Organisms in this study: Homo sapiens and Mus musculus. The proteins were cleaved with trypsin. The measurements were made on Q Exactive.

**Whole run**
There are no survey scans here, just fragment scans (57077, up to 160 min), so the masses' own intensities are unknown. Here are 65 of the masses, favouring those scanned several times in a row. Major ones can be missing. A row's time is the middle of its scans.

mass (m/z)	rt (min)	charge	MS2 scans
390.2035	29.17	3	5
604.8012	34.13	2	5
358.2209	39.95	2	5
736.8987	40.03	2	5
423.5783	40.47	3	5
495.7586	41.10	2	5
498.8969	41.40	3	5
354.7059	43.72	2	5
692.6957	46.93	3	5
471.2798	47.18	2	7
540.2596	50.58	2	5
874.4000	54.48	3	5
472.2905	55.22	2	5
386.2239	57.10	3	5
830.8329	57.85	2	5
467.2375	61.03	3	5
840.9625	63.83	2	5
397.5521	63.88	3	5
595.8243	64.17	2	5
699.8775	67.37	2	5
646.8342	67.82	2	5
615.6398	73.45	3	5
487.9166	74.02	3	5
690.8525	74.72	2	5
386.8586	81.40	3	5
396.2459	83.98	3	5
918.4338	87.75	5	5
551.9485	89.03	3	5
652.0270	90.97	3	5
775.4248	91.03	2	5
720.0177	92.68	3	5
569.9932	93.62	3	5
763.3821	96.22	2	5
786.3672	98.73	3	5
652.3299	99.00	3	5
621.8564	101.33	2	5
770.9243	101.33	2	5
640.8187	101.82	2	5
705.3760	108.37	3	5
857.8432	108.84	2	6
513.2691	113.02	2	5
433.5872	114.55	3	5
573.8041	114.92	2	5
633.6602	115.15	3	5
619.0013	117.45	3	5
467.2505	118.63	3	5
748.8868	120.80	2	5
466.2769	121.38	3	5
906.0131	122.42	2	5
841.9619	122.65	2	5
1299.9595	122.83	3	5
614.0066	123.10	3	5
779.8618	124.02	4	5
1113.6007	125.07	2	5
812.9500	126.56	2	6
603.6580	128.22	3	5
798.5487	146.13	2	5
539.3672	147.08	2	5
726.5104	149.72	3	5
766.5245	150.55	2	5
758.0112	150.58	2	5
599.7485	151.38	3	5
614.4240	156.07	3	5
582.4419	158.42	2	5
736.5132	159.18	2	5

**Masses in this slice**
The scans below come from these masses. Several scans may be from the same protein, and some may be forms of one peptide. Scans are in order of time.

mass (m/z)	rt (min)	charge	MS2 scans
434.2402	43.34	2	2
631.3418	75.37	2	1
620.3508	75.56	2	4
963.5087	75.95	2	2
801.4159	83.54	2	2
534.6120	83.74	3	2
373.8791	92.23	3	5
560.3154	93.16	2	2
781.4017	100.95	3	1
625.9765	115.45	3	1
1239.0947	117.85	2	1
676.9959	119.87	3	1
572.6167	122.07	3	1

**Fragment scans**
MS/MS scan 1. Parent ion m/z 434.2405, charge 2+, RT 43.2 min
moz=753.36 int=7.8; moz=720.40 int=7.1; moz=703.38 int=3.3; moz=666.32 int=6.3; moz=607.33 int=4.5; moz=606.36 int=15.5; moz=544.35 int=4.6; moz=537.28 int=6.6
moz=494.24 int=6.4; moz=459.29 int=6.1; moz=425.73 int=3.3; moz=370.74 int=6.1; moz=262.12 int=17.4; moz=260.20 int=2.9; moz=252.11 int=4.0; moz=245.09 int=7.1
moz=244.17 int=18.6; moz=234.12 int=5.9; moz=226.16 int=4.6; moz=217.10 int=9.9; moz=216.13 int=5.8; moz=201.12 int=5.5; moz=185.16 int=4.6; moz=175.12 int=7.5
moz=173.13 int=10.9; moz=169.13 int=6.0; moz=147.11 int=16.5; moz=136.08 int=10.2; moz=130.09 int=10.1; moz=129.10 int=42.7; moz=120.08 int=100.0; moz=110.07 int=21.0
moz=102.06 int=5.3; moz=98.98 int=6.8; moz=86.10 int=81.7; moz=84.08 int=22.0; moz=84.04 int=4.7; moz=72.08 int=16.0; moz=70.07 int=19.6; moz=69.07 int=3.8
Annotation: imm P (70.07) | imm K-17 (84.08) | imm F (120.08) | y(1)-18 (129.10) | y(1)-17 (130.09) | y(1) (147.11) | internal SK (216.13) | y(2)-18 (226.16) | a(2) (234.12) | y(2) (244.17) | b(2)-17 (245.09) | b(2) (262.12) | prec-17^2+ (425.73) | y(4) (459.29) | y(5) (606.36) | y(6)-17 (703.38) | y(6) (720.40)
Candidate: FNFSKPK [high, 99%]

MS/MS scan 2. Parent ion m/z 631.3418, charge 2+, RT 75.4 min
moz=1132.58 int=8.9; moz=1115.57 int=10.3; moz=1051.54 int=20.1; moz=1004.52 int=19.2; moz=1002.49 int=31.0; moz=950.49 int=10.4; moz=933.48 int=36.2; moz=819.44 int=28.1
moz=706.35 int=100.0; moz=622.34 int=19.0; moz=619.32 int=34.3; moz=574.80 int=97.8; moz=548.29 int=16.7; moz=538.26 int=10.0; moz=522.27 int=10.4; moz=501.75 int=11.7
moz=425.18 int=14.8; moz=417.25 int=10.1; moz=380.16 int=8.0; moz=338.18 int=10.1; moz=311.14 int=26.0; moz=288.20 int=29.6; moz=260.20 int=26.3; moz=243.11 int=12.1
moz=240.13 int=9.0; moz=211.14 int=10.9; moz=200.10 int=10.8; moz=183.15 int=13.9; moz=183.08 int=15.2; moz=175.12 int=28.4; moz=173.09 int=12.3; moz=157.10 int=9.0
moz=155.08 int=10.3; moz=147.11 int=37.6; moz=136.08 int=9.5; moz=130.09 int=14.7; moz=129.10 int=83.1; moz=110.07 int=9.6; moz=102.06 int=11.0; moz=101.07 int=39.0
Annotation: imm Q (101.07) | y(1)-18 (129.10) | y(1)-17 (130.09) | y(1) (147.11) | a(2) (183.15) | b(2) (211.14) | y(2) (260.20) | y(11)^2+ (574.80) | prec-18^2+ (622.34) | y(9) (950.49) | b(10) (1002.49) | y(10) (1051.54) | b(11) (1115.57)
Candidate: LPTGQISGPEIK + a sodium ion in place of a proton (+21.982 Da) (site open) [low, 40%]; alternatively other [low, 60%]

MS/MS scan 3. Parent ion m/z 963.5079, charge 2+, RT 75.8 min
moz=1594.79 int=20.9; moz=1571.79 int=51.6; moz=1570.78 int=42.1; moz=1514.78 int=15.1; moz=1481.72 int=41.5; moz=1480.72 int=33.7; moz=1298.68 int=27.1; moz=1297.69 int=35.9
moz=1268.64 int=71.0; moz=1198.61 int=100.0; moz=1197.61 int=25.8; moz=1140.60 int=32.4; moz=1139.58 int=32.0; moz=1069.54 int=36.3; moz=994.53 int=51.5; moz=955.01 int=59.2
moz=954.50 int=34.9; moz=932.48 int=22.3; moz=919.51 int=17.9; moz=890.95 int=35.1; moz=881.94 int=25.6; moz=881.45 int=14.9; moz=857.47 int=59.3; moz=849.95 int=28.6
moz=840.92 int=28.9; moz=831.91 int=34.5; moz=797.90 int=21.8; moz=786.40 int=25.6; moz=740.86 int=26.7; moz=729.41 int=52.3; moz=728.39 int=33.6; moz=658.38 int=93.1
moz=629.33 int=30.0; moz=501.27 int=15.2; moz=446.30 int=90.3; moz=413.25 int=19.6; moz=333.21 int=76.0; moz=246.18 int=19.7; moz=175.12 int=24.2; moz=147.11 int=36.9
Annotation: y(1) (147.11) | y(2) (246.18) | y(3) (333.21) | b(5) (413.25) | y(4) (446.30) | b(7) (629.33) | y(6) (658.38) | b(8) (728.39) | y(7) (729.41) | b(16)^2+ (740.86) | b(18)-18^2+ (831.91) | b(18)^2+ (840.92) | y(17)^2+ (849.95) | y(9) (857.47) | b(19)-18^2+ (881.45) | b(19)-17^2+ (881.94) | b(10) (932.48) | prec-18^2+ (954.50) | prec-18^2+ 13C (955.01) | y(10) (994.53) | b(11) (1069.54) | b(13) (1197.61) | y(12) (1198.61) | b(14) (1268.64) | y(13) (1297.69) | b(16) (1480.72) | b(16) 13C (1481.72) | y(16) (1570.78) | y(16) 13C (1571.79)
Candidate: GGLKGSEVGFHGAAPDISVK [high, 99%]

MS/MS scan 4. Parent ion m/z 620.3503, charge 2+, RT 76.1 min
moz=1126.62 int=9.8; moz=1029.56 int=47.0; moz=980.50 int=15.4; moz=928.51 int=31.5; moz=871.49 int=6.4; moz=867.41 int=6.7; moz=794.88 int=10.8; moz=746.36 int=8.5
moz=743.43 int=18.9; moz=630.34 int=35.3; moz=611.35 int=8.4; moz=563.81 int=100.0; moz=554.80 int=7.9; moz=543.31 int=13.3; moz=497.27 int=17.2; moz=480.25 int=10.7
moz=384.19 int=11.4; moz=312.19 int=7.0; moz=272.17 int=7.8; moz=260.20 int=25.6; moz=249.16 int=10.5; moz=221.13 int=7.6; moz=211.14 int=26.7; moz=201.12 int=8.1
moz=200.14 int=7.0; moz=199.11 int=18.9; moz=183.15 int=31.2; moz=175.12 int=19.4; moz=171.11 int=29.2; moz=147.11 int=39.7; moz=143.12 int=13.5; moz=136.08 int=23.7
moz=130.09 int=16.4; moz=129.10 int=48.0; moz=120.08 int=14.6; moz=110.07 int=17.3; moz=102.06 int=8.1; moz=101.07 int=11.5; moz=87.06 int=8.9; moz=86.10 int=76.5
Annotation: imm L/I (86.10) | imm Q (101.07) | imm E (102.06) | y(1)-18 (129.10) | y(1)-17 (130.09) | y(1) (147.11) | internal PT-28 (171.11) | a(2) (183.15) | internal PT (199.11) | internal IS (201.12) | b(2) (211.14) | y(2) (260.20) | b(3) (312.19) | internal PTGQ (384.19) | b(5) (497.27) | y(5) (543.31) | y(11)-18^2+ (554.80) | y(11)^2+ (563.81) | prec-18^2+ (611.35) | y(6) (630.34) | y(7) (743.43) | y(8) (871.49) | y(9) (928.51) | b(10) (980.50) | y(10) (1029.56) | y(11) (1126.62)
Candidate: LPTGQISGPEIK [high, 99%]

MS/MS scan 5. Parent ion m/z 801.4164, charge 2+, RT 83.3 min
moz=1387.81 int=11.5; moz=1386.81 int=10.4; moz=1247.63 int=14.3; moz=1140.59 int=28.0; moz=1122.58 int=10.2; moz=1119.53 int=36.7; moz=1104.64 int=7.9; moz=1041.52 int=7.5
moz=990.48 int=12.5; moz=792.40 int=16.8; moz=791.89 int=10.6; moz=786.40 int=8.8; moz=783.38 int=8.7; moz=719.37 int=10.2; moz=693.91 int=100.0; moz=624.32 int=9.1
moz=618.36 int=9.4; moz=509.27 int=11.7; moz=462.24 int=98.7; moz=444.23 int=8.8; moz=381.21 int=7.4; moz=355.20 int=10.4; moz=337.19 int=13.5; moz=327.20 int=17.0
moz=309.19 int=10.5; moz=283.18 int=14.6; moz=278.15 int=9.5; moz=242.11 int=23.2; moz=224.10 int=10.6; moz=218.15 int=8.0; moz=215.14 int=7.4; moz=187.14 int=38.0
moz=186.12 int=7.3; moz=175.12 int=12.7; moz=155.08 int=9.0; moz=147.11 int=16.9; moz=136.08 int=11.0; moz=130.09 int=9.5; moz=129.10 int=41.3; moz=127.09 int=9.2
Annotation: a(2) (127.09) | y(1)-18 (129.10) | y(1)-17 (130.09) | y(1) (147.11) | b(2) (155.08) | internal KG (186.12) | b(3)-18 (224.10) | b(3) (242.11) | y(2) (278.15) | a(4) (327.20) | b(4)-18 (337.19) | b(4) (355.20) | y(4)-18 (444.23) | y(4) (462.24) | y(12)^2+ (624.32) | y(7) (719.37) | b(11) (1041.52) | y(11) (1119.53) | b(12)-18 (1122.58) | b(12) (1140.59) | y(12) (1247.63)
Candidate: GPSLKGDLDASVPSMK [high, 99%]

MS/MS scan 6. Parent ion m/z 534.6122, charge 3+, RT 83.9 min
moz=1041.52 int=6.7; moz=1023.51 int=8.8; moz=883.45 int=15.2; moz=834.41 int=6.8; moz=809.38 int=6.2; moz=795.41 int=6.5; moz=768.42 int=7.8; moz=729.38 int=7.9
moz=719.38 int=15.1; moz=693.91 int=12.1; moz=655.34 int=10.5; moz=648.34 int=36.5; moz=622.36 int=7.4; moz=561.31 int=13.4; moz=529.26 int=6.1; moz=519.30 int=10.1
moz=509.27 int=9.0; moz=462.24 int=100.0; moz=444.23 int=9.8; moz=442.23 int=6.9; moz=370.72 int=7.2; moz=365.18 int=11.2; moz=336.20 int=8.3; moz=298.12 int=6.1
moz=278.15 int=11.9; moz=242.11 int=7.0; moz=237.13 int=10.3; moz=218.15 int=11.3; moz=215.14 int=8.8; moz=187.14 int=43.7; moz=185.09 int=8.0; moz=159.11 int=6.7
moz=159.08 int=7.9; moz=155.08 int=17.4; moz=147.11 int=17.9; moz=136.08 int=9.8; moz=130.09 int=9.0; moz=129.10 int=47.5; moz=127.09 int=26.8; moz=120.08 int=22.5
The same neutral mass as scan 5, in a different charge state. Shared peaks include scan 5's b(2), b(3), b(11), y(1), y(2), y(4) and y(7).
Annotation: a(2) (127.09) | y(1)-18 (129.10) | y(1)-17 (130.09) | y(1) (147.11) | b(2) (155.08) | internal AS (159.08) | internal PS (185.09) | b(3) (242.11) | y(2) (278.15) | y(3) (365.18) | b(9)^2+ (442.23) | y(4)-18 (444.23) | y(4) (462.24) | y(5) (561.31) | y(6) (648.34) | b(7) (655.34) | y(7) (719.38) | b(8) (768.42) | y(8) (834.41) | b(9) (883.45) | b(11)-18 (1023.51) | b(11) (1041.52)
Candidate: GPSLKGDLDASVPSMK [high, 99%]

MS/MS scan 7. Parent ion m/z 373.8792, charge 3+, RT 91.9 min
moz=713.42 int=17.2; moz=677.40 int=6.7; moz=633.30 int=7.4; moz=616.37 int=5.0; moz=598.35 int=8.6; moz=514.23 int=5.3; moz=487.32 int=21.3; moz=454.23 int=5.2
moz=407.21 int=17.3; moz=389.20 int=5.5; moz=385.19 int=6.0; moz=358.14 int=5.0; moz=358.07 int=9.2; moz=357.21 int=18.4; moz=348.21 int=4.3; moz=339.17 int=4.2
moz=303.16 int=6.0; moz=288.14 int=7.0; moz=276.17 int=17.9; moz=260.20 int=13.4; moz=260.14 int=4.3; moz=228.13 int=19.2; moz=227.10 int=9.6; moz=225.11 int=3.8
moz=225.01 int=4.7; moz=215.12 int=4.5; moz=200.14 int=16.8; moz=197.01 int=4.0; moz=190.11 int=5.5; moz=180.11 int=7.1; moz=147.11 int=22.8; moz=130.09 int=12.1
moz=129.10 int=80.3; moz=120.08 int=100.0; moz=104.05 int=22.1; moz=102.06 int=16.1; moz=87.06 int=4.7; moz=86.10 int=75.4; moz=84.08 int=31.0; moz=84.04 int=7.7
Annotation: imm E-18 (84.04) | imm K-17 (84.08) | imm L/I (86.10) | imm N (87.06) | imm E (102.06) | imm M (104.05) | imm F (120.08) | y(1)-18 (129.10) | y(1)-17 (130.09) | y(1) (147.11) | internal IN-28 (200.14) | internal PE (227.10) | internal IN (228.13) | internal KM (260.14) | y(2) (260.20) | b(2) (276.17) | y(6)-18^2+ (348.21) | y(6)^2+ (357.21) | internal MPE (358.14) | b(3)-18 (389.20) | b(3) (407.21) | internal PEIN (454.23) | y(4) (487.32) | y(5)-18 (598.35) | y(5) (616.37) | b(5) (633.30) | y(6) (713.42)
Candidate: FKMPEINIK [high, 99%]

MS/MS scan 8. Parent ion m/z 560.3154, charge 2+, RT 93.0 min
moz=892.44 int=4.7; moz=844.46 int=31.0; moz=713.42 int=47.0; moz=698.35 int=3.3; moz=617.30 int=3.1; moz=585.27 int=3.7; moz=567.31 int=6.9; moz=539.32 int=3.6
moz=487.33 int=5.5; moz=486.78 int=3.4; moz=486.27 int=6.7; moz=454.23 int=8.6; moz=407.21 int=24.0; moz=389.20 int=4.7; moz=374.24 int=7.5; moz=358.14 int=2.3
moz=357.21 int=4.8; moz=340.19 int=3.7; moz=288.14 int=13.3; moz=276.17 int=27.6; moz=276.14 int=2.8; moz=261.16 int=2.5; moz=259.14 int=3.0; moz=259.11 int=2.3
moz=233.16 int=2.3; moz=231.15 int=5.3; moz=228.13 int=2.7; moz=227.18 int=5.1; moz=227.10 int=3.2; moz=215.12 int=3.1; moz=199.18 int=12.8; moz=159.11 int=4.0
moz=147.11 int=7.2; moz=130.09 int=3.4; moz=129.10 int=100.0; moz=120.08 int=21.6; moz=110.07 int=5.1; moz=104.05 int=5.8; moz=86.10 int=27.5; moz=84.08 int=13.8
Same neutral mass as scan 7, at another charge. The peaks in common include that scan's b(2), b(3), y(1), y(6) and y(6)^2+.
Annotation: imm K-17 (84.08) | imm L/I (86.10) | imm M (104.05) | imm F (120.08) | y(1)-18 (129.10) | y(1)-17 (130.09) | y(1) (147.11) | internal PE (227.10) | internal IN (228.13) | b(2)-17 (259.14) | b(2) (276.17) | internal PEI (340.19) | y(6)^2+ (357.21) | internal MPE (358.14) | y(3) (374.24) | b(3)-18 (389.20) | b(3) (407.21) | internal PEIN (454.23) | y(8)^2+ (486.78) | internal PEINI (567.31) | y(6) (713.42) | y(7) (844.46)
Candidate: FKMPEINIK [high, 99%]

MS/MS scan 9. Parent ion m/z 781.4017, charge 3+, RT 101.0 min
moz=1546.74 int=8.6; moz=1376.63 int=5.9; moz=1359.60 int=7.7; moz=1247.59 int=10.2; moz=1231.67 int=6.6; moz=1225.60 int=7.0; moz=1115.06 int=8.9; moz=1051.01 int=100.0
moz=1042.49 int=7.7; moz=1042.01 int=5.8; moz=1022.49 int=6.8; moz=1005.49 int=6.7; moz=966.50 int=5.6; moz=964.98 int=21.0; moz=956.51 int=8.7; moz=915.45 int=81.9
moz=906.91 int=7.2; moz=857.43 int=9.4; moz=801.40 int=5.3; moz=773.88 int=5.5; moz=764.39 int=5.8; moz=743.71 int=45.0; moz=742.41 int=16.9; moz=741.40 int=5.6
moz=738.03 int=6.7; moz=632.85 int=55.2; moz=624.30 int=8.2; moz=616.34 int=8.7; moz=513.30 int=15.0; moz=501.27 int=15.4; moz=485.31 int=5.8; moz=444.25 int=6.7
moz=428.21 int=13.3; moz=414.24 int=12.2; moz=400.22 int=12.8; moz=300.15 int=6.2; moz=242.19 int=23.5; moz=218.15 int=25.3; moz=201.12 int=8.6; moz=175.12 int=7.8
Annotation: y(2)-17 (201.12) | y(2) (218.15) | b(2) (242.19) | internal GLE (300.15) | internal KGDV (400.22) | b(4) (414.24) | y(4) (444.25) | a(5) (485.31) | y(5) (501.27) | b(5) (513.30) | b(13)-18^2+ (616.34) | y(12)^2+ (624.30) | y(7) (742.41) | y(22)^3+ (743.71) | y(15)^2+ (773.88) | y(8) (857.43) | y(18)^2+ (915.45) | y(9) (956.51) | y(19)^2+ (964.98) | y(20)^2+ (1022.49) | y(21)-18^2+ (1042.01) | y(21)-17^2+ (1042.49) | y(21)^2+ (1051.01) | y(22)^2+ (1115.06) | b(13)-18 (1231.67) | y(12) (1247.59) | y(13)-17 (1359.60) | y(13) (1376.63) | y(15) (1546.74)
Candidate: IKGDVPSVGLEGPDVDLQGPEAK with a sodium ion in place of a proton (+21.982 Da); the site is not settled [fairly high, 90%]

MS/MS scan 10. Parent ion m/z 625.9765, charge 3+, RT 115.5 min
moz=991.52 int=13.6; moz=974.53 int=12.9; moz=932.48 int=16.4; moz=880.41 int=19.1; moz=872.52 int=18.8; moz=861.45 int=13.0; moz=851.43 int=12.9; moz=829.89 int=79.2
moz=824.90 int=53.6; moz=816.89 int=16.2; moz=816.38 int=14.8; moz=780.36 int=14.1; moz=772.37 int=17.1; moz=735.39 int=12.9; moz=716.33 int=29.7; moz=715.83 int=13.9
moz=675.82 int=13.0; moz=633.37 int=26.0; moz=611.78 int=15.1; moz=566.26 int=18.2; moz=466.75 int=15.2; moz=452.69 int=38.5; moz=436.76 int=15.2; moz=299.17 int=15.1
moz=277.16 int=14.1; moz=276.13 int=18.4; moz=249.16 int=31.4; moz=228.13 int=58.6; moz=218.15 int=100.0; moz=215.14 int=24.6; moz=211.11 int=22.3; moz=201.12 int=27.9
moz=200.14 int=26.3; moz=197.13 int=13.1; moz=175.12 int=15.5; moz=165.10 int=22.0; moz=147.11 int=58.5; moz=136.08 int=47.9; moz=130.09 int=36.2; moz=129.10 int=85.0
Annotation: y(1)-18 (129.10) | y(1)-17 (130.09) | y(1) (147.11) | a(2) (200.14) | y(2)-17 (201.12) | b(2)-17 (211.11) | y(2) (218.15) | b(2) (228.13) | b(3) (299.17) | y(11)^2+ (611.78) | y(13)^2+ (675.82) | y(16)-17^2+ (816.38) | y(16)-17^2+ 13C (816.89) | y(16)^2+ (824.90) | y(17)-17^2+ (880.41)
Candidate: VQANLGAPDINIEGLDAK with a calcium ion in place of two protons (+37.947 Da) (unlocalised) [low, 40%]; alternatively other [low, 60%]

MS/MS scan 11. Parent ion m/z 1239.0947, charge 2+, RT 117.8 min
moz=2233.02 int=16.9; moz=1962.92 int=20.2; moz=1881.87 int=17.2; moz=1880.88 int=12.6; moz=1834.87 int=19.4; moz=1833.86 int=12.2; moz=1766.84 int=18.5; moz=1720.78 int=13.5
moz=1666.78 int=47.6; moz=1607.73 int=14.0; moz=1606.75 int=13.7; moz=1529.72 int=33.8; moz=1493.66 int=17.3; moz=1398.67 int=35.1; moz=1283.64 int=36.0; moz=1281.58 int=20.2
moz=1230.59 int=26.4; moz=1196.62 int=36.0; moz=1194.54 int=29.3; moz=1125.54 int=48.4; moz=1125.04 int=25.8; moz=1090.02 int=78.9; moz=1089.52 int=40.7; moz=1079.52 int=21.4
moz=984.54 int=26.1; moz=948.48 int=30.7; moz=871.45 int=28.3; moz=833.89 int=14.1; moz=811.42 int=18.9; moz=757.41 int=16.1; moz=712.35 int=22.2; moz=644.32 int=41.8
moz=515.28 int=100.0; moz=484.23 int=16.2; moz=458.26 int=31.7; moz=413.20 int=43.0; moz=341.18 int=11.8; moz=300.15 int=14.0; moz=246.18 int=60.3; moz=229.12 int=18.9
Annotation: b(2) (229.12) | y(2) (246.18) | b(3) (300.15) | internal PSLD (413.20) | y(4) (458.26) | y(5) (515.28) | y(6) (644.32) | b(7) (712.35) | y(7) (757.41) | b(8) (811.42) | y(15)^2+ (833.89) | y(8) (871.45) | b(9) (948.48) | y(9) (984.54) | b(10) (1079.52) | y(20)^2+ (1089.52) | y(20)^2+ 13C (1090.02) | y(21)^2+ (1125.04) | y(21)^2+ 13C (1125.54) | b(11) (1194.54) | y(11) (1196.62) | prec-17^2+ (1230.59) | b(12) (1281.58) | y(12) (1283.64) | y(13) (1398.67) | b(14) (1493.66) | y(14) (1529.72) | b(15) (1606.75) | y(15) (1666.78) | b(16) (1720.78) | b(17) (1833.86) | b(17) 13C (1834.87) | y(17) (1880.88) | b(18) (1962.92)
Candidate: VEAPSLDVHMDSPDINIEGPDVK [high, 99%]

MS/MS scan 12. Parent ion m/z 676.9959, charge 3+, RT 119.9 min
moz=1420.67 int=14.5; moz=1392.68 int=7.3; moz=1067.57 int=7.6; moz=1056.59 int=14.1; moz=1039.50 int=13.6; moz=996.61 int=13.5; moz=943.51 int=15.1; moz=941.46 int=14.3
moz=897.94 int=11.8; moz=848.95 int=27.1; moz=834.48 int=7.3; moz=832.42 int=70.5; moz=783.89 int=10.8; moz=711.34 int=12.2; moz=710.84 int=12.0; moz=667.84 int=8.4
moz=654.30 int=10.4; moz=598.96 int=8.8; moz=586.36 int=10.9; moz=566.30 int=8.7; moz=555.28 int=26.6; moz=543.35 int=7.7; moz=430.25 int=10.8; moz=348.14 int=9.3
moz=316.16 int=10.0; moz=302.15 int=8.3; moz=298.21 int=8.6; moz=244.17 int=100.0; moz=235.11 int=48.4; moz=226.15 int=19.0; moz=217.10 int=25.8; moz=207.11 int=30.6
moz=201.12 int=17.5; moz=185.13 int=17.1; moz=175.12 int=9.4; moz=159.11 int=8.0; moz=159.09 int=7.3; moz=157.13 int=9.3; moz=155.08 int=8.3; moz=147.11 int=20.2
Annotation: y(1) (147.11) | internal PG (155.08) | internal SL (201.12) | a(2) (207.11) | b(2)-18 (217.10) | y(2)-18 (226.15) | b(2) (235.11) | y(2) (244.17) | internal PGF (302.15) | b(3)-18 (348.14) | internal PGFK (430.25) | y(5) (543.35) | y(16)^3+ (555.28) | y(17)^3+ (598.96) | y(15)^2+ (783.89) | y(16)^2+ (832.42) | y(17)^2+ (897.94) | y(18)^2+ (941.46)
Candidate: FSMPGFKGEGPDVDVSLPK with a sodium ion in place of a proton (+21.982 Da) (unlocalised) [low, 40%]; alternatively other [low, 60%]

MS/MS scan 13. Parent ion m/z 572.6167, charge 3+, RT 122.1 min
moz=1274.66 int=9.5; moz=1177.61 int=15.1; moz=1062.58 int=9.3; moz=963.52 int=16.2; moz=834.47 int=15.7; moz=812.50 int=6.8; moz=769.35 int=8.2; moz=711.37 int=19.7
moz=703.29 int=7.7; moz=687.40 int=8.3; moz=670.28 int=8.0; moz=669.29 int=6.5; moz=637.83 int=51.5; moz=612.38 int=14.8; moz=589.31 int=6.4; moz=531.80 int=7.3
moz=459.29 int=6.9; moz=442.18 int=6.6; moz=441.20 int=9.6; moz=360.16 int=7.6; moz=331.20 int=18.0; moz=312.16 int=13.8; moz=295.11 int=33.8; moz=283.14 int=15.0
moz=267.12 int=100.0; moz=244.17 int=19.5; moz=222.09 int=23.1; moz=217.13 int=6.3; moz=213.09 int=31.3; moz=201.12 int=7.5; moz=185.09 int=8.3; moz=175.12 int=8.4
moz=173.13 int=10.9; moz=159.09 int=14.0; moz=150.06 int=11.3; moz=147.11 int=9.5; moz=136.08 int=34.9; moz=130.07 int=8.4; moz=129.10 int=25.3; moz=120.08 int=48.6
Annotation: imm F (120.08) | y(1)-18 (129.10) | imm Y (136.08) | y(1) (147.11) | internal SP (185.09) | internal PD (213.09) | y(2) (244.17) | a(2) (267.12) | b(2) (295.11) | internal PDV (312.16) | y(3) (331.20) | internal FPD (360.16) | internal PDVE (441.20) | b(3) (442.18) | y(4) (459.29) | y(9)^2+ (531.80) | y(10)^2+ (589.31) | y(11)^2+ (637.83) | y(6) (687.40) | internal PDVEFD (703.29) | y(12)^2+ (711.37) | y(7) (834.47) | y(8) (963.52) | y(9) (1062.58) | y(10) (1177.61) | y(11) (1274.66)
Candidate: MYFPDVEFDIKSPK [high, 99%]

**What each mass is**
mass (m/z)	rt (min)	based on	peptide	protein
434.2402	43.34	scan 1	FNFSKPK	AHNAK
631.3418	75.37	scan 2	LPTGQISGPEIK + a sodium ion in place of a proton (+21.982 Da) (site open) (only a guess)	AHNAK, if the peptide is right
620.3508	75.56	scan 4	LPTGQISGPEIK	AHNAK
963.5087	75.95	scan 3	GGLKGSEVGFHGAAPDISVK	AHNAK
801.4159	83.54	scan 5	GPSLKGDLDASVPSMK	AHNAK
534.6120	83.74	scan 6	GPSLKGDLDASVPSMK	AHNAK
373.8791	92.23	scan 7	FKMPEINIK	AHNAK
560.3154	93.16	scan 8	FKMPEINIK	AHNAK
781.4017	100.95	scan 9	IKGDVPSVGLEGPDVDLQGPEAK + a sodium ion in place of a proton (+21.982 Da) (site open)	AHNAK
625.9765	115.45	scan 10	VQANLGAPDINIEGLDAK, carrying a calcium ion in place of two protons (+37.947 Da) at an undetermined site (only a guess)	AHNAK, if the peptide is right
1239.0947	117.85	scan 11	VEAPSLDVHMDSPDINIEGPDVK	AHNAK
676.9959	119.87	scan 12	FSMPGFKGEGPDVDVSLPK with a sodium ion in place of a proton (+21.982 Da); the site is not settled (only a guess)	AHNAK, if the peptide is right
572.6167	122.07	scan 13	MYFPDVEFDIKSPK	AHNAK

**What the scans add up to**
- Scans 1, 3, 4, 5, 6, 7, 8, 9, 11 and 13: 8 peptides of Neuroblast differentiation-associated protein AHNAK (AHNAK, Q09666). These scans cover residues 4837-4845, 4949-4971, 5088-5101, 5208-5230, 5308-5323, 5513-5544 and 5717-5723 of its 5890 residues. Scans 2, 10 and 12 may belong here too.